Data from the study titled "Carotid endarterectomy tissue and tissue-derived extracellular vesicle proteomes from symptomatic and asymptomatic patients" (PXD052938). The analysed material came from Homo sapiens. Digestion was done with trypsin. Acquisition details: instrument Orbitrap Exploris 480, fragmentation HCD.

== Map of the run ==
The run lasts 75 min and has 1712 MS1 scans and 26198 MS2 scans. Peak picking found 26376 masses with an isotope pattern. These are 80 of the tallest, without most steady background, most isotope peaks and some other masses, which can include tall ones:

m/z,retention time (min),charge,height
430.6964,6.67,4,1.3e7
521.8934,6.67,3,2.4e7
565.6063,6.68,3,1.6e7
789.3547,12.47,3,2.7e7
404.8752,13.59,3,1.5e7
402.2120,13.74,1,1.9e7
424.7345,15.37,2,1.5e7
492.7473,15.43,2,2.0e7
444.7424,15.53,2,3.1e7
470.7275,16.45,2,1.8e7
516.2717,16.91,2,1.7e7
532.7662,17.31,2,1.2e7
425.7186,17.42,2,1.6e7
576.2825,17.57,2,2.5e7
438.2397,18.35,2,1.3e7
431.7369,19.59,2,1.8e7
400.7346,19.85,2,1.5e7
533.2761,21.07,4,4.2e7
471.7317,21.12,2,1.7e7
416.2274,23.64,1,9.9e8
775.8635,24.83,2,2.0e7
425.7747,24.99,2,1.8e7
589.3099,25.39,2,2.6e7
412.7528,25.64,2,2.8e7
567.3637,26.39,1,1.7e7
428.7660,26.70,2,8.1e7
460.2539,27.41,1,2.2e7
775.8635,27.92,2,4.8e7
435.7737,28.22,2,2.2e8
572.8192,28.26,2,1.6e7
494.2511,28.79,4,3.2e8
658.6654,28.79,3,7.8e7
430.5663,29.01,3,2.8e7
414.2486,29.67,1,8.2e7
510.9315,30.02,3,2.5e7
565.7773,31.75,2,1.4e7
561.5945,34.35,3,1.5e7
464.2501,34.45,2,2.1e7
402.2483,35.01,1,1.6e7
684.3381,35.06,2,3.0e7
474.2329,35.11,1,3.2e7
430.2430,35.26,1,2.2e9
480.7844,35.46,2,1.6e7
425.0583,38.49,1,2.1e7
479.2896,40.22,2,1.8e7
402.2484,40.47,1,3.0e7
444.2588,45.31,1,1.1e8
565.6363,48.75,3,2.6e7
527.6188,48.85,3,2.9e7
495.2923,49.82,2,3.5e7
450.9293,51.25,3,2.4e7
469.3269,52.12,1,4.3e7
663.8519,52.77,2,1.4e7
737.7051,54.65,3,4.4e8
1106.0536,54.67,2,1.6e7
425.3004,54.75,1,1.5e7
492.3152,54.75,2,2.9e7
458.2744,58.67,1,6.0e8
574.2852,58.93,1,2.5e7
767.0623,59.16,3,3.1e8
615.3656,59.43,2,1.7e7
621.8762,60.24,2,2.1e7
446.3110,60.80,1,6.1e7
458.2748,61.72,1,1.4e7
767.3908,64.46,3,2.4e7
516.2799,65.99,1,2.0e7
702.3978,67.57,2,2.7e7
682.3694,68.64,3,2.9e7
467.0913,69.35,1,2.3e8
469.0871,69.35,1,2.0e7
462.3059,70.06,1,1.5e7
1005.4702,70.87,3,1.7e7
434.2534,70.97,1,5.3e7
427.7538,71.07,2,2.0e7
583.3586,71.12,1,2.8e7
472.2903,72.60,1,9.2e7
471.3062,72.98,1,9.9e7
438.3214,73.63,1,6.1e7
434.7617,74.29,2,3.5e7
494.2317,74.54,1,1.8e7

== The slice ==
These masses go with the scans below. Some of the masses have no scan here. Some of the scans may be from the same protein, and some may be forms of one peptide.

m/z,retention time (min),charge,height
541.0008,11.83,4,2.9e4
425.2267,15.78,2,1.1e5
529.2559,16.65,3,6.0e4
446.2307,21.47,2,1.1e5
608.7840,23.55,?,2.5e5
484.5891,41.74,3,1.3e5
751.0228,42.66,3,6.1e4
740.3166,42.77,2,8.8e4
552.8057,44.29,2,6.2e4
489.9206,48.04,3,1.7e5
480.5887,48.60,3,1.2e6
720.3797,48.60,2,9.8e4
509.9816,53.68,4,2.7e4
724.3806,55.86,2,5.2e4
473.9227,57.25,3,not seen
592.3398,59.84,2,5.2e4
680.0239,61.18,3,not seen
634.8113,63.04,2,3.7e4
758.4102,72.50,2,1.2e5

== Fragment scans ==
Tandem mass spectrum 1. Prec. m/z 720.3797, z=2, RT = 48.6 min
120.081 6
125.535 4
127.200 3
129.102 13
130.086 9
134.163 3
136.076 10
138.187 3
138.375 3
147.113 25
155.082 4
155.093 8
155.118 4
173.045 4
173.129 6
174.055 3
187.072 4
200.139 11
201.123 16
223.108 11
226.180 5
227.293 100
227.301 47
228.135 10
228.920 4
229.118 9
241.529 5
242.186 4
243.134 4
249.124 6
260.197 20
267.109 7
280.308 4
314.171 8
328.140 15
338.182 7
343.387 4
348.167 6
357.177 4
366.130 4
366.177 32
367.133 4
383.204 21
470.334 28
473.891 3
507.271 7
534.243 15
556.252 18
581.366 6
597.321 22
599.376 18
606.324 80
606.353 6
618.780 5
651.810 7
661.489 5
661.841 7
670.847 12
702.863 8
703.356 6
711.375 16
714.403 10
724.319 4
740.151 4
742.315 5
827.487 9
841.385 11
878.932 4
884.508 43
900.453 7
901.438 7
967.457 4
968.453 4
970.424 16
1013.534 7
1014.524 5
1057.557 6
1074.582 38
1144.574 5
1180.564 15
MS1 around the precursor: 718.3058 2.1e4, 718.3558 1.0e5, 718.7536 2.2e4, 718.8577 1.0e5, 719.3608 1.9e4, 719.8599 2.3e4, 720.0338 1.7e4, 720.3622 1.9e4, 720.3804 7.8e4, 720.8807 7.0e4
Marked peaks:
| m/z | ion |
|---|---|
| 147.11 | y1 +K |
| 260.20 | y2 +L |
| 470.33 | y4 +PL |
| 599.38 | y5 +E |
| 714.40 | y6 +D |
| 827.49 | y7 +L |
| 884.51 | y8 +G |
| 1074.58 | y9 +W[Trp->Kynurenin] |
| 606.32 | y10^2 +H |
| 670.85 | y11^2 +E |
| 229.12 | b2 +VE |
| 366.18 | b3 +H |
| 556.25 | b4 +W[Trp->Kynurenin] |
| 841.39 | b7 +GLD |
| 970.42 | b8 +E |
| 534.24 | b9^2 +P |
| 1180.56 | b10 +L |
| 129.10 | y1-18 |
| 130.09 | y1-17 |
| 242.19 | y2-18 |
| 581.37 | y5-18 |
| 1057.56 | y9-17 |
| 597.32 | y10-18^2 |
| 661.84 | y11-18^2 |
| 348.17 | b3-18 |
| 201.12 | a2 |
| 338.18 | a3 |
| 711.38 | prec-18^2 |
| 267.11 | internal EH |
| 328.14 | internal HW[Trp->Kynurenin] |
Interpretation: VEHW[Trp->Kynurenin]GLDEPLLK (prob. 90%)

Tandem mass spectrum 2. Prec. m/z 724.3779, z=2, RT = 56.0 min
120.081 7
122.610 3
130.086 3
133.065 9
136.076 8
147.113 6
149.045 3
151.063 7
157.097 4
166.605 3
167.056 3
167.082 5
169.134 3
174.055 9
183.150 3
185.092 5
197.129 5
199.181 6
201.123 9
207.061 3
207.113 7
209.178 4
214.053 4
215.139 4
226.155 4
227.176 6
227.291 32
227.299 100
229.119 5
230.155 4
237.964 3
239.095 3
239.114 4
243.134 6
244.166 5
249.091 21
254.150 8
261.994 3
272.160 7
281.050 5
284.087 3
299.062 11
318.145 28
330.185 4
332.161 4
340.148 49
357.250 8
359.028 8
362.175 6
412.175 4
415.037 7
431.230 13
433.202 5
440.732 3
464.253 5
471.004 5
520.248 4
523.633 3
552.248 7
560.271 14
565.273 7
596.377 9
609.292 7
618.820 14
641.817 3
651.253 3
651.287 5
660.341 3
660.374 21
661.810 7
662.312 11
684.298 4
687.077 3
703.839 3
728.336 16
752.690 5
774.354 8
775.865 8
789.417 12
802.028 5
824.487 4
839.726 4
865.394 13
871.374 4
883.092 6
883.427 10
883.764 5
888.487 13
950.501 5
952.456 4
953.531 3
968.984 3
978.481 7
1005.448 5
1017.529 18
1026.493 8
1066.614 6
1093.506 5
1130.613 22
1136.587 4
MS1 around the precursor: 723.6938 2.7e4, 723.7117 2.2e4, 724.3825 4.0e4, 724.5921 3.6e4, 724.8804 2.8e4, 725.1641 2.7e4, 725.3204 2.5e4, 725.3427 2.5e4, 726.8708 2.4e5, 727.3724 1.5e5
Marked peaks:
| m/z | ion |
|---|---|
| 147.11 | y1 +K |
| 464.25 | y4 +GM[Oxidation]L |
| 660.37 | y6 +PV |
| 789.42 | y7 +E |
| 888.49 | y8 +V |
| 1017.53 | y9 +E |
| 1130.61 | y10 +L |
| 318.15 | b2 +VW[Dioxidation] |
| 431.23 | b3 +L |
| 560.27 | b4 +E |
| 130.09 | y1-17 |
| 596.38 | y6-64 |
| 824.49 | y8-64 |
| 953.53 | y9-64 |
| 1066.61 | y10-64 |
Interpretation: VW[Dioxidation]LEVEPVGM[Oxidation]LK (prob. 85%) / something unlisted (prob. 15%)

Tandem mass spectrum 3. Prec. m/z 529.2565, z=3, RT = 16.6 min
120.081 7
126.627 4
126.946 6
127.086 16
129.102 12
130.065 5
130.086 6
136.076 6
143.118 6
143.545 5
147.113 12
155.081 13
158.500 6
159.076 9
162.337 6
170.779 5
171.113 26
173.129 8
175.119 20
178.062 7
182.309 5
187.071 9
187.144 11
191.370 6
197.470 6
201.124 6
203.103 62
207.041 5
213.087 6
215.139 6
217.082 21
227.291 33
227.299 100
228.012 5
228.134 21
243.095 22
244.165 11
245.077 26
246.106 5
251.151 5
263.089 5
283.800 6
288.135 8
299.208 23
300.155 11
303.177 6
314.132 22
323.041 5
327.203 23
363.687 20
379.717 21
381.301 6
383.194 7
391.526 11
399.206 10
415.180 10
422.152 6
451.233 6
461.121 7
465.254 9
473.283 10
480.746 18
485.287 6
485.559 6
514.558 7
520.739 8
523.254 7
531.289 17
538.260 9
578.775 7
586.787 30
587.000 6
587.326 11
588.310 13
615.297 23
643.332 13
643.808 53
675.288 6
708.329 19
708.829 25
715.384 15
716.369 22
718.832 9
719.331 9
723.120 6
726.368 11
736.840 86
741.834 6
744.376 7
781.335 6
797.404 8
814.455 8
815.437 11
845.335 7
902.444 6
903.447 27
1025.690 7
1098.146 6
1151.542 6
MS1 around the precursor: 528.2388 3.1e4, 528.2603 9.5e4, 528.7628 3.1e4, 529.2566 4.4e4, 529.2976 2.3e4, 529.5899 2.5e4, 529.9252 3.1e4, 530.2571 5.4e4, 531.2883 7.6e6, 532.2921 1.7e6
Marked peaks:
| m/z | ion |
|---|---|
| 175.12 | y1 +R |
| 379.72 | y6^2 |
| 480.75 | y8^2 +SD |
| 538.26 | y9^2 +D |
| 586.79 | y10^2 +P |
| 615.30 | y11^2 +G |
| 643.81 | y12^2 +G |
| 708.33 | y13^2 +E |
| 736.84 | y14^2 +G |
| 171.11 | b2 +LG |
| 300.16 | b3 +E |
| 143.12 | a2 |
| 523.25 | prec-18^3 |
| 708.83 | y13^2 13C |
Interpretation: LGEGGPDSDQAIRDR (prob. 99%)

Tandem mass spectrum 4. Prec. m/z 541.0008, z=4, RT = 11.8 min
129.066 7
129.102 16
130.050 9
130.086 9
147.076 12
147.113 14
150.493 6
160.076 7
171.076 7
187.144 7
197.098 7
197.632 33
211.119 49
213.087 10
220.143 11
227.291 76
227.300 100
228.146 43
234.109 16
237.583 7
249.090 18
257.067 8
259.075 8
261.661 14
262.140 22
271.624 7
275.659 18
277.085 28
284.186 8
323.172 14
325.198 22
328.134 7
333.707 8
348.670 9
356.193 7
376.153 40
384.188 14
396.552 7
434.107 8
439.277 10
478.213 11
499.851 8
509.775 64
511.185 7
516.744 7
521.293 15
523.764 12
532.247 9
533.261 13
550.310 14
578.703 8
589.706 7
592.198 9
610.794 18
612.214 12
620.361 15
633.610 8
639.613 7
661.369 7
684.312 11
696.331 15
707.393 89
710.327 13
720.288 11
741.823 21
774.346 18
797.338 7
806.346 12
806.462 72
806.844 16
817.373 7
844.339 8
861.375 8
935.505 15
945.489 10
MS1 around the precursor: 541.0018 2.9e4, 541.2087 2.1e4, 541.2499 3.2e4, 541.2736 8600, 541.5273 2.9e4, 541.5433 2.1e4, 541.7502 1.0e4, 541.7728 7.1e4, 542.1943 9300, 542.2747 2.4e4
Marked peaks:
| m/z | ion |
|---|---|
| 147.11 | y1 +K |
| 262.14 | y2 +D |
| 478.21 | y4 +TN[Deamidated] |
| 610.79 | y10^2 |
| 684.31 | y11^2 +M[Oxidation] |
| 741.82 | y12^2 +D |
| 806.35 | y13^2 +E |
| 228.15 | b2 +AR |
| 325.20 | b3 +P |
| 550.31 | b5 +PQ |
| 275.66 | b5^2 |
| 129.10 | y1-18 |
| 130.09 | y1-17 |
| 774.35 | y13-64^2 |
| 797.34 | y13-18^2 |
| 861.38 | y14-18^2 |
| 211.12 | b2-17 |
| 323.17 | internal PPQ |
| 806.84 | y13^2 13C |
Interpretation: ARPPQEDM[Oxidation]TDREQLTN[Deamidated]DK (prob. 95%)

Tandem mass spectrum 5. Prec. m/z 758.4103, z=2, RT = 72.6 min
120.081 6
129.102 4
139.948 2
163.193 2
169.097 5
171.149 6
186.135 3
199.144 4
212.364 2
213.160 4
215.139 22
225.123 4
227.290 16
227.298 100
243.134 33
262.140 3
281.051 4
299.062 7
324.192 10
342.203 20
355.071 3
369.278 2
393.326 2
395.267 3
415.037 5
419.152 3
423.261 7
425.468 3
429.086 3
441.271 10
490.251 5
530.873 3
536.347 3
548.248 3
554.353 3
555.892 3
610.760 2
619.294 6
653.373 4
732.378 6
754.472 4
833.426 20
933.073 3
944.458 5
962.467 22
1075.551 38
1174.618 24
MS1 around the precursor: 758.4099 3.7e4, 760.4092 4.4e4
Marked peaks:
| m/z | ion |
|---|---|
| 262.14 | y2 +DK |
| 490.25 | y4 +DI |
| 619.29 | y5 +E |
| 732.38 | y6 +L |
| 833.43 | y7 +T |
| 962.47 | y8 +E |
| 1075.55 | y9 +L |
| 1174.62 | y10 +V |
| 243.13 | b2 +EI |
| 342.20 | b3 +V |
| 441.27 | b4 +V |
| 554.35 | b5 +L |
| 129.10 | y1-18 |
| 944.46 | y8-18 |
| 225.12 | b2-18 |
| 324.19 | b3-18 |
| 423.26 | b4-18 |
| 536.35 | b5-18 |
| 215.14 | a2 |
| 171.15 | internal VV-28 |
| 199.14 | internal VV |
| 213.16 | internal IV |
Interpretation: EIVVLETLEDIDK (prob. 99%)

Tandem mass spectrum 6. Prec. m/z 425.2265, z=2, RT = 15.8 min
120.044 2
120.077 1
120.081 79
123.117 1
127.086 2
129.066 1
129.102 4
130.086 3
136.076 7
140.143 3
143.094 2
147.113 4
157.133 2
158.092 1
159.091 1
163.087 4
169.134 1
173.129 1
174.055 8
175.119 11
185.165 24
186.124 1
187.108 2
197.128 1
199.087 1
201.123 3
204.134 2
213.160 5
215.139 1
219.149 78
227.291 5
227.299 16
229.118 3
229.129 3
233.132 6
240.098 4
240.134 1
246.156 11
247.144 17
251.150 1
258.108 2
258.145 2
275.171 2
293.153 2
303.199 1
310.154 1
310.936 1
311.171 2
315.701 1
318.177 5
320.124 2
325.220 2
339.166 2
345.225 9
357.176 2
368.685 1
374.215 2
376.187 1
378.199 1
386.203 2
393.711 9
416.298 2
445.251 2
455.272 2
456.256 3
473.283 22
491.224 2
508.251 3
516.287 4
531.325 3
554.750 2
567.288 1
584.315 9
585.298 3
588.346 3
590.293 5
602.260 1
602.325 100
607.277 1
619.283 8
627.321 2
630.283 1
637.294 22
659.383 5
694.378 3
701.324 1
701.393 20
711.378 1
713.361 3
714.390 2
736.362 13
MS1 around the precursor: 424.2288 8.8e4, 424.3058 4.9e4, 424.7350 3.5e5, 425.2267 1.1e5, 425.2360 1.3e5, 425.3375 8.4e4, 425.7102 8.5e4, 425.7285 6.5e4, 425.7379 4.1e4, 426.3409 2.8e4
Marked peaks:
| m/z | ion |
|---|---|
| 147.11 | y1 +K |
| 204.13 | y2 +G |
| 318.18 | y3 +N |
| 508.25 | y4 +W[Trp->Kynurenin] |
| 637.29 | y5 +E |
| 736.36 | y6 +V |
| 368.69 | y6^2 |
| 213.16 | b2 +IV |
| 129.10 | y1-18 |
| 130.09 | y1-17 |
| 186.12 | y2-18 |
| 187.11 | y2-17 |
| 491.22 | y4-17 |
| 619.28 | y5-18 |
| 185.17 | a2 |
| 159.09 | immonium W |
Interpretation: IVEW[Trp->Kynurenin]NGK (prob. 75%) / something unlisted (prob. 25%)

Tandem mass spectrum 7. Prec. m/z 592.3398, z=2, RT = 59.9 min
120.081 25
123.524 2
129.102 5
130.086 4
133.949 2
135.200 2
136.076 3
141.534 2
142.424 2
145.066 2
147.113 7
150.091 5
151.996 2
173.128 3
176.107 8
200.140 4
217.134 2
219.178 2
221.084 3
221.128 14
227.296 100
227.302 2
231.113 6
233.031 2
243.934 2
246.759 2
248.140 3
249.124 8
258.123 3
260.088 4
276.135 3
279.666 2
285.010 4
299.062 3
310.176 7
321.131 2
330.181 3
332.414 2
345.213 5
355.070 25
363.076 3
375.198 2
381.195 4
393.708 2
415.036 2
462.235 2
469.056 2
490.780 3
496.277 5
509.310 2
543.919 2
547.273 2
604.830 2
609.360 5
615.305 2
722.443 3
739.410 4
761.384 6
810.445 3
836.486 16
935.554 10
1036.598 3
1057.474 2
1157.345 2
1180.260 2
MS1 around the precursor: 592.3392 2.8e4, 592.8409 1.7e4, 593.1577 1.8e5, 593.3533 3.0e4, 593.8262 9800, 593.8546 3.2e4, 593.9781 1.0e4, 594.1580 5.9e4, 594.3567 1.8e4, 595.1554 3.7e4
Marked peaks:
| m/z | ion |
|---|---|
| 147.11 | y1 +K |
| 310.18 | y2 +Y |
| 496.28 | y4 +SV |
| 609.36 | y5 +I |
| 722.44 | y6 +I |
| 836.49 | y7 +N |
| 935.55 | y8 +V |
| 1036.60 | y9 +T |
| 249.12 | b2 +FT |
| 462.24 | b4 +VN |
| 129.10 | y1-18 |
| 130.09 | y1-17 |
| 231.11 | b2-18 |
| 330.18 | b3-18 |
| 221.13 | a2 |
| 120.08 | immonium F |
| 136.08 | immonium Y |
Interpretation: FTVNIISVYK (prob. 99%)

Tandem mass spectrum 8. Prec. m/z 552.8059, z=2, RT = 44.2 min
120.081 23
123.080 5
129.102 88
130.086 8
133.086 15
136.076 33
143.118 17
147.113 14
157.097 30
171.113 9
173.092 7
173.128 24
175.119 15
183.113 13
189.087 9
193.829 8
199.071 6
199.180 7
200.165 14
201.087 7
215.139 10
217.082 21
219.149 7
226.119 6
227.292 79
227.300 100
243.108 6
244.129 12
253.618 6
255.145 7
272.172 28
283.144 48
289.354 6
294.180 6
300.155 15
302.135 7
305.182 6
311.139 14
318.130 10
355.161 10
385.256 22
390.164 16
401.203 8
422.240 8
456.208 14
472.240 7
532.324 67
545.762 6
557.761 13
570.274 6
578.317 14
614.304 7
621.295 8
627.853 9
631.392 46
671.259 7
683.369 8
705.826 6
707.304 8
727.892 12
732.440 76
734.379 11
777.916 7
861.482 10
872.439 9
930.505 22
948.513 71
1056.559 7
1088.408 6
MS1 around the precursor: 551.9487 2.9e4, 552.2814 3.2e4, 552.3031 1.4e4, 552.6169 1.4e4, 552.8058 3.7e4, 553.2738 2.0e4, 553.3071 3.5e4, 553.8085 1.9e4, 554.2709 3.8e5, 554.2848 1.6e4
Marked peaks:
| m/z | ion |
|---|---|
| 175.12 | y1 +R |
| 272.17 | y2 +P |
| 385.26 | y3 +L |
| 532.32 | y4 +F |
| 631.39 | y5 +V |
| 732.44 | y6 +T |
| 861.48 | y7 +E |
| 948.51 | y8 +S |
| 157.10 | b2 +GV |
| 244.13 | b3 +S |
| 255.15 | y2-17 |
| 422.24 | y7-18^2 |
| 226.12 | b3-18 |
| 355.16 | b4-18 |
| 456.21 | b5-18 |
| 129.10 | a2 |
| 189.09 | internal SE-28 |
| 199.07 | internal SE-18 |
| 217.08 | internal SE |
| 318.13 | internal SET |
| 120.08 | immonium F |
Interpretation: GVSETVFLPR (prob. 99%)

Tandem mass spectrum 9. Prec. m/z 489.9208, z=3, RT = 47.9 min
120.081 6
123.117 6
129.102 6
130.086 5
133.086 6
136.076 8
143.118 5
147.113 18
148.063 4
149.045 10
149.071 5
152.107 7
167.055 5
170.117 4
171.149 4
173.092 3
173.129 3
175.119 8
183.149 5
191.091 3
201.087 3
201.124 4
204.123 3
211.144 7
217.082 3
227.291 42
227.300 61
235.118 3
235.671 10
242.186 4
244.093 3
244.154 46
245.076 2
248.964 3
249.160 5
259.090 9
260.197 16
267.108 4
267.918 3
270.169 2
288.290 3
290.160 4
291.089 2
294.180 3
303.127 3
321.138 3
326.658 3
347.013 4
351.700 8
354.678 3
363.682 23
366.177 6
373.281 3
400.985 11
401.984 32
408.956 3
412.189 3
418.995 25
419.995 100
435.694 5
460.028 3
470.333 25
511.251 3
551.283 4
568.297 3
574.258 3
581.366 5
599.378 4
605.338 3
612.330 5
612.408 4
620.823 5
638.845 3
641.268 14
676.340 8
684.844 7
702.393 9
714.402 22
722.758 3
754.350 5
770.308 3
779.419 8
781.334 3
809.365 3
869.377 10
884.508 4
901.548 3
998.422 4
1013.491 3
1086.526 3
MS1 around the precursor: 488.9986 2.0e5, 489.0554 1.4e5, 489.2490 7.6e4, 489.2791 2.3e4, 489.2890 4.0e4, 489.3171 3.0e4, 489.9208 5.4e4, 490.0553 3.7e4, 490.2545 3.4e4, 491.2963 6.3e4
Relative to scan 1, the neutral mass is about 28.00 Da heavier. Recurring here: scan 1's b3, y1, y2, y4, y5, y6 and y8. Shifted by that mass, divided by the ion's charge: that scan's b7 to 869.38, b8 to 998.42, y11^2 to 684.84.
Marked peaks:
| m/z | ion |
|---|---|
| 147.11 | y1 +K |
| 260.20 | y2 +L |
| 373.28 | y3 +L |
| 470.33 | y4 +P |
| 235.67 | y4^2 |
| 599.38 | y5 +E |
| 714.40 | y6 +D |
| 884.51 | y8 +GL |
| 684.84 | y11^2 +EHW[Dioxidation] |
| 366.18 | b3 +VEH |
| 641.27 | b5 +W[Dioxidation]G |
| 321.14 | b5^2 |
| 754.35 | b6 +L |
| 869.38 | b7 +D |
| 998.42 | b8 +E |
| 129.10 | y1-18 |
| 130.09 | y1-17 |
| 242.19 | y2-18 |
| 581.37 | y5-18 |
| 201.12 | a2 |
Interpretation: VEHW[Dioxidation]GLDEPLLK (prob. 90%)

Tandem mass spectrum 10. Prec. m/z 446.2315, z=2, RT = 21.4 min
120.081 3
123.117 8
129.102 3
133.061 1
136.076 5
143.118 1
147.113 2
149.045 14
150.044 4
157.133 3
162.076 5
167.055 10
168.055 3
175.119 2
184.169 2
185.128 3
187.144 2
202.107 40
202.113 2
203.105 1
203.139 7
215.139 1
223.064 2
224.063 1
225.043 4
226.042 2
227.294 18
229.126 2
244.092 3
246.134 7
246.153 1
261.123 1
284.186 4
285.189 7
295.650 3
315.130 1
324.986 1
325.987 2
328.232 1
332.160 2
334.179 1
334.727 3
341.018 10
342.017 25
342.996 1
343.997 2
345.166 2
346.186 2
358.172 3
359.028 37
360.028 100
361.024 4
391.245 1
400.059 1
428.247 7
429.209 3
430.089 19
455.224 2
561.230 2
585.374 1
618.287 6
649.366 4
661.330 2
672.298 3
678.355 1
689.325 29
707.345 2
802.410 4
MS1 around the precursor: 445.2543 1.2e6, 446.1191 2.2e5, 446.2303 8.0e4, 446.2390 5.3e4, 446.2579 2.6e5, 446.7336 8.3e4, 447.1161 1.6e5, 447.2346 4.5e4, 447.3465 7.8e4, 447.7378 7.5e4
Marked peaks:
| m/z | ion |
|---|---|
| 203.14 | y2 +LA |
| 358.17 | b3 +KND |
| 455.22 | b4 +P |
| 618.29 | b5 +Y |
| 689.33 | b6 +A |
| 345.17 | b6^2 |
| 802.41 | b7 +L |
| 185.13 | y2-18 |
| 672.30 | b6-17 |
| 661.33 | a6 |
| 136.08 | immonium Y |
Interpretation: KNDPYALA (prob. 70%) / something unlisted (prob. 30%)

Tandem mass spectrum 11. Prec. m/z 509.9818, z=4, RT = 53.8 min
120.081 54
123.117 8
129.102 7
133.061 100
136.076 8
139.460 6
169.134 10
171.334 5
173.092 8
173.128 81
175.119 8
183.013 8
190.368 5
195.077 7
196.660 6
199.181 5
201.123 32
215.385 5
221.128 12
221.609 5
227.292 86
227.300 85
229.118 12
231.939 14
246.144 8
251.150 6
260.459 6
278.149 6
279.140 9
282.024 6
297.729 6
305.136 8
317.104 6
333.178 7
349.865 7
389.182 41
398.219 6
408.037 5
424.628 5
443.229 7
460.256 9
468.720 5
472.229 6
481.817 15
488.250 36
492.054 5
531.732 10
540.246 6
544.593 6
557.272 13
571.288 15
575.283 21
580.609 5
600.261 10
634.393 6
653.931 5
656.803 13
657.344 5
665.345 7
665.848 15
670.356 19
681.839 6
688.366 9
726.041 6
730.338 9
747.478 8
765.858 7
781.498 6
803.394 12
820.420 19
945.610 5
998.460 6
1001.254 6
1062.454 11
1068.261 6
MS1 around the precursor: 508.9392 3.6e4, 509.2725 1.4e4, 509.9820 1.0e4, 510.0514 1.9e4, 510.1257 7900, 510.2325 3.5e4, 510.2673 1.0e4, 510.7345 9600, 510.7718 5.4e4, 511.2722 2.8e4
Marked peaks:
| m/z | ion |
|---|---|
| 1062.45 | y8 |
| 531.73 | y8^2 |
| 600.26 | y9^2 +H |
| 656.80 | y10^2 +L |
| 730.34 | y11^2 +F |
| 765.86 | y12^2 +A |
| 544.59 | y13^3 +T |
| 129.10 | y1-18 |
| 998.46 | y8-64 |
| 120.08 | immonium F |
Interpretation: EEFTAFLHPEEFEHM[Oxidation]K (prob. 25%) / EEFTAFLHP[Oxidation]EEFEHMK (prob. 10%) / something unlisted (prob. 65%)

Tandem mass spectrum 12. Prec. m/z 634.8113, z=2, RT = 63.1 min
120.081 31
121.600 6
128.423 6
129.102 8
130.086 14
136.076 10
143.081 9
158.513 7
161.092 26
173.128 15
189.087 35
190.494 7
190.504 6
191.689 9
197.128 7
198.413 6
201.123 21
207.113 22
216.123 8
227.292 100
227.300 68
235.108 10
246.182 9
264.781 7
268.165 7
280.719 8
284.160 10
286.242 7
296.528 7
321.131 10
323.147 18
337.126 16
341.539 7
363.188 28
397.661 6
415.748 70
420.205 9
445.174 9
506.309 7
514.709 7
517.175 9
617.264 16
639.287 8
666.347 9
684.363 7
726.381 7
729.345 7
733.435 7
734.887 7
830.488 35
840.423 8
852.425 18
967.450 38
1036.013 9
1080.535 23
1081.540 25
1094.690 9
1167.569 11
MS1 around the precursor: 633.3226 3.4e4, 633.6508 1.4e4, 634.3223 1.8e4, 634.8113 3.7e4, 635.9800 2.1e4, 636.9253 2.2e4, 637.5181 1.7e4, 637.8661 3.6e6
Marked peaks:
| m/z | ion |
|---|---|
| 363.19 | y3 +TDK |
| 666.35 | y5 +W[Trp->Kynurenin]I |
| 852.43 | y6 +W |
| 967.45 | y7 +D |
| 1080.54 | y8 +L |
| 1167.57 | y9 +S |
| 189.09 | b2 +TS |
| 129.10 | y1-18 |
| 130.09 | y1-17 |
| 284.16 | b3-18 |
| 161.09 | a2 |
| 1081.54 | y8 13C |
Interpretation: TSLDWW[Trp->Kynurenin]ITDK (prob. 85%) / something unlisted (prob. 15%)

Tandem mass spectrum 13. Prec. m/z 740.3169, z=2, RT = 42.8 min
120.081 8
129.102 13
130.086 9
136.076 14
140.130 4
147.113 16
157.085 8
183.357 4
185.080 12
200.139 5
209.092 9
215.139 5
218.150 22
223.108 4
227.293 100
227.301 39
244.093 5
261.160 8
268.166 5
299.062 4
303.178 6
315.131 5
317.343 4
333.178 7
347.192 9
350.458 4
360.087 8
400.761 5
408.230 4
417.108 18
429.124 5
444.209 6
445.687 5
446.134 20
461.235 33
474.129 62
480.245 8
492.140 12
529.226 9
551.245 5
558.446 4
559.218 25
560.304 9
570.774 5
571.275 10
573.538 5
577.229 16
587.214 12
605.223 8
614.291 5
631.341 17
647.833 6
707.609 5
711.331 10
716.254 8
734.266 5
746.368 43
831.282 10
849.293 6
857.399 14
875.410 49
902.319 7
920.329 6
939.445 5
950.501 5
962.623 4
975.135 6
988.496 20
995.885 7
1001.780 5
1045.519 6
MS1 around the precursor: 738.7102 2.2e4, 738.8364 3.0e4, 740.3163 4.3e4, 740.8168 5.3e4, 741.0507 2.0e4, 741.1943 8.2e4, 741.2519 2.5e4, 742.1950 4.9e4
Marked peaks:
| m/z | ion |
|---|---|
| 147.11 | y1 +K |
| 218.15 | y2 +A |
| 347.19 | y3 +E |
| 461.24 | y4 +N |
| 560.30 | y5 +V |
| 631.34 | y6 +A |
| 746.37 | y7 +D |
| 875.41 | y8 +E |
| 988.50 | y9 +L |
| 1045.52 | y10 +G |
| 492.14 | b5 |
| 605.22 | b6 +L |
| 734.27 | b7 +E |
| 849.29 | b8 +D |
| 920.33 | b9 +A |
| 129.10 | y1-18 |
| 130.09 | y1-17 |
| 200.14 | y2-18 |
| 444.21 | y4-17 |
| 857.40 | y8-18 |
| 209.09 | b2-18 |
| 360.09 | b3-18 |
| 417.11 | b4-18 |
| 474.13 | b5-18 |
| 587.21 | b6-18 |
| 716.25 | b7-18 |
| 831.28 | b8-18 |
| 902.32 | b9-18 |
| 577.23 | a6 |
| 244.09 | internal NE |
| 315.13 | internal NEA |
Interpretation: EPC[Trioxidation]GGLEDAVNEAK (prob. 90%)

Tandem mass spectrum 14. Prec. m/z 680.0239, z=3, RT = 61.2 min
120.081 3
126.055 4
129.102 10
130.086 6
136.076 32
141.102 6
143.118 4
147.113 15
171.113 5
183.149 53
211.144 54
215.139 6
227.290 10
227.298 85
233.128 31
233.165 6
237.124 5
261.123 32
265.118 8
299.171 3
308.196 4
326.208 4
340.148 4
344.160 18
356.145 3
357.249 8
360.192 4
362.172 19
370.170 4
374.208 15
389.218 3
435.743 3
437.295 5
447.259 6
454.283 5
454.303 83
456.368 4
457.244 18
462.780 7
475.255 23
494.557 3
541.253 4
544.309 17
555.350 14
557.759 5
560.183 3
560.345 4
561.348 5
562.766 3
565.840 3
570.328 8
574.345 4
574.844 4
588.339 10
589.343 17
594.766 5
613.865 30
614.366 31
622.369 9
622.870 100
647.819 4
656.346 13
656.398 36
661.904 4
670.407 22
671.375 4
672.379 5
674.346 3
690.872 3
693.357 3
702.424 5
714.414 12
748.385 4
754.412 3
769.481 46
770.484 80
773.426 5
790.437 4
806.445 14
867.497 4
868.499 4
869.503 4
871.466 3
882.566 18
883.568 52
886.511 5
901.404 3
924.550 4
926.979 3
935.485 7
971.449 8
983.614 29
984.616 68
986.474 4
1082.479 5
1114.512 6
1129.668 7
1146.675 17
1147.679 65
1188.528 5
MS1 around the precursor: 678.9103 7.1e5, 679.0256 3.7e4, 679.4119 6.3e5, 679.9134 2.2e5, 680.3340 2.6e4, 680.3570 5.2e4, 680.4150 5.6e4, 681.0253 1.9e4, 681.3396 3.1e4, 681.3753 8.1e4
Marked peaks:
| m/z | ion |
|---|---|
| 147.11 | y1 +K |
| 447.26 | y4 +VNS |
| 544.31 | y5 +P |
| 714.41 | y7 +GI |
| 924.55 | y9 +PL |
| 462.78 | y9^2 |
| 935.49 | y17^2 |
| 656.35 | y18^3 +P |
| 901.40 | b8 |
| 1114.51 | b10 +VN |
| 129.10 | y1-18 |
| 130.09 | y1-17 |
| 926.98 | y17-17^2 |
| 141.10 | a2 |
| 674.35 | prec-17^3 |
Interpretation: APEEPNIQVNPLGIPVNSK with a sodium ion in place of a proton (+21.982 Da); the site is not settled (prob. 40%) / something unlisted (prob. 60%)

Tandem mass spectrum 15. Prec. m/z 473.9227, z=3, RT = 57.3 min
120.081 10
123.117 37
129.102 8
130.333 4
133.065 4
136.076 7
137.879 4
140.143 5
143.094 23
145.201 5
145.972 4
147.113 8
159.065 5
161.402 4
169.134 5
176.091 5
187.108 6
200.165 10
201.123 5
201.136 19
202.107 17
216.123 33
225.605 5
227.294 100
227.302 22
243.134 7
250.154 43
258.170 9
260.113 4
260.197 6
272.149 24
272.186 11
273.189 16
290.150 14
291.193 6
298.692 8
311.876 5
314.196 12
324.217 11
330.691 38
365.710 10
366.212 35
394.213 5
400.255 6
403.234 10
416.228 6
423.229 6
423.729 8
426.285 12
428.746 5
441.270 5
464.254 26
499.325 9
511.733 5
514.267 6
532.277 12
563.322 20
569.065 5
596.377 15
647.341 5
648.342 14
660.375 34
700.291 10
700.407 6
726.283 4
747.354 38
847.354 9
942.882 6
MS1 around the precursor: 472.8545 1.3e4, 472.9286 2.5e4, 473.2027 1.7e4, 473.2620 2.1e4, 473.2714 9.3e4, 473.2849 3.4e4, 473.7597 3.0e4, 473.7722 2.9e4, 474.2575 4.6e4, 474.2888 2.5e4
Relative to scan 2, this peptide measures about 27.99 Da lighter. Recurring here: scan 2's y1, y4 and y6. Shifted by that mass: that scan's b2 to 290.15, b3 to 403.23, b4 to 532.28.
Marked peaks:
| m/z | ion |
|---|---|
| 147.11 | y1 +K |
| 260.20 | y2 +L |
| 464.25 | y4 +GM[Oxidation] |
| 563.32 | y5 +V |
| 660.38 | y6 +P |
| 330.69 | y6^2 |
| 290.15 | b2 +VW[Trp->Kynurenin] |
| 403.23 | b3 +L |
| 532.28 | b4 +E |
| 129.10 | y1-18 |
| 400.26 | y4-64 |
| 499.33 | y5-64 |
| 596.38 | y6-64 |
| 298.69 | y6-64^2 |
| 514.27 | b4-18 |
Interpretation: VW[Trp->Kynurenin]LEVEPVGM[Oxidation]LK (prob. 90%)

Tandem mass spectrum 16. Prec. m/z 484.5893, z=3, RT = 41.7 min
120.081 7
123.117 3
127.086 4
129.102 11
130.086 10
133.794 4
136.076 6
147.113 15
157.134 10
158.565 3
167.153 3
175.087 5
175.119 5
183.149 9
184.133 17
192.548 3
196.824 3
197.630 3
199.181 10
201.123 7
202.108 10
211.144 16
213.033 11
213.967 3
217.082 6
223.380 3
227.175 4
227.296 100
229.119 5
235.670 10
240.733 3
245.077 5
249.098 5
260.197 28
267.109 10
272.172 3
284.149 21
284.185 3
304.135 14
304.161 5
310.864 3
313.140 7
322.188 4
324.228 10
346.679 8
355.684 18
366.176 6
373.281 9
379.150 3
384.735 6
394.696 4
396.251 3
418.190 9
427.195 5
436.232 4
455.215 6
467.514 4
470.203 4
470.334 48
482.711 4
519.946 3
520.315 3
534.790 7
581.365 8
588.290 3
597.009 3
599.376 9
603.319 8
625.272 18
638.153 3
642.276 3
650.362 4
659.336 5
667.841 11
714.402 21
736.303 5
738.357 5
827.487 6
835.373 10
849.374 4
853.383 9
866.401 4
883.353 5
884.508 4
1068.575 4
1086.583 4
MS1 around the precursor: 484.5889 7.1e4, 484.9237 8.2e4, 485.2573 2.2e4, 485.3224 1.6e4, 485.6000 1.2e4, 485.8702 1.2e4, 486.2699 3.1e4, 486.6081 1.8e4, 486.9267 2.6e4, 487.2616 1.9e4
Against scan 1, the neutral mass is about 12.00 Da heavier. The peaks in common include scan 1's b3, y1, y2, y4, y5, y6, y7 and y8. Moved by the same mass: that scan's b7 to 853.38, y9 to 1086.58.
Marked peaks:
| m/z | ion |
|---|---|
| 147.11 | y1 +K |
| 260.20 | y2 +L |
| 373.28 | y3 +L |
| 470.33 | y4 +P |
| 235.67 | y4^2 |
| 599.38 | y5 +E |
| 714.40 | y6 +D |
| 827.49 | y7 +L |
| 884.51 | y8 +G |
| 1086.58 | y9 +W[Oxidation] |
| 229.12 | b2 +VE |
| 366.18 | b3 +H |
| 625.27 | b5 +W[Oxidation]G |
| 313.14 | b5^2 |
| 738.36 | b6 +L |
| 853.38 | b7 +D |
| 427.20 | b7^2 |
| 129.10 | y1-18 |
| 130.09 | y1-17 |
| 581.37 | y5-18 |
| 1068.58 | y9-18 |
| 534.79 | y9-18^2 |
| 603.32 | y10-18^2 |
| 667.84 | y11-18^2 |
| 304.14 | b5-18^2 |
| 835.37 | b7-18 |
| 418.19 | b7-18^2 |
| 482.71 | b8-18^2 |
| 201.12 | a2 |
| 183.15 | internal PL-28 |
| 199.18 | internal LL-28 |
| 211.14 | internal PL |
| 217.08 | internal DE-28 |
| 227.18 | internal LL |
| 245.08 | internal DE |
| 249.10 | internal EH-18 |
| 267.11 | internal EH |
| 324.23 | internal PLL |
| 455.22 | internal LDEP |
Interpretation: VEHW[Oxidation]GLDEPLLK (prob. 90%)

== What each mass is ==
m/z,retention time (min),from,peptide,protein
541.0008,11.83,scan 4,ARPPQEDM[Oxidation]TDREQLTN[Deamidated]DK,ITGA8
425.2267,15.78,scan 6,IVEW[Trp->Kynurenin]NGK (uncertain),"SCARB2, if the peptide is right"
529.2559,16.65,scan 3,LGEGGPDSDQAIRDR,FAM234A
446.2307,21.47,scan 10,KNDPYALA (uncertain),"ITGA8, if the peptide is right"
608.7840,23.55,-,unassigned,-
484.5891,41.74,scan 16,VEHW[Oxidation]GLDEPLLK,HLA-DRA (or a close relative)
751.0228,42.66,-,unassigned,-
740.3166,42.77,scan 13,EPC[Trioxidation]GGLEDAVNEAK,COL6A1
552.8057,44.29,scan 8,GVSETVFLPR,HLA-DRA
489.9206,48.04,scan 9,VEHW[Dioxidation]GLDEPLLK,HLA-DRA (or a close relative)
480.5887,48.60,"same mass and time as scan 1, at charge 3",VEHW[Trp->Kynurenin]GLDEPLLK,HLA-DRA (or a close relative)
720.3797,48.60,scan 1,VEHW[Trp->Kynurenin]GLDEPLLK,HLA-DRA (or a close relative)
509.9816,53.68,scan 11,EEFTAFLHPEEFEHM[Oxidation]K (only a guess),"RCN1, if the peptide is right"
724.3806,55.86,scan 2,VW[Dioxidation]LEVEPVGM[Oxidation]LK,MCAM
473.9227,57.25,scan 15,VW[Trp->Kynurenin]LEVEPVGM[Oxidation]LK,MCAM
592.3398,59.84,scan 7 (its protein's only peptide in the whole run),FTVNIISVYK,NTN1 (rests on one peptide)
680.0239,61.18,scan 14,APEEPNIQVNPLGIPVNSK with a sodium ion in place of a proton (+21.982 Da) (unlocalised) (only a guess),"MCAM, if the peptide is right"
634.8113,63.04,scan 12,TSLDWW[Trp->Kynurenin]ITDK,SCARB2
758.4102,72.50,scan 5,EIVVLETLEDIDK,RCN1

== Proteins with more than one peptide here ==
- Scans 1, 8, 9 and 16: 2 peptides of HLA class II histocompatibility antigen, DR alpha chain (HLA-DRA, P01903). These scans cover residues 156-165 and 190-201 of its 254 residues. 1 of the peptides could also come from a close relative.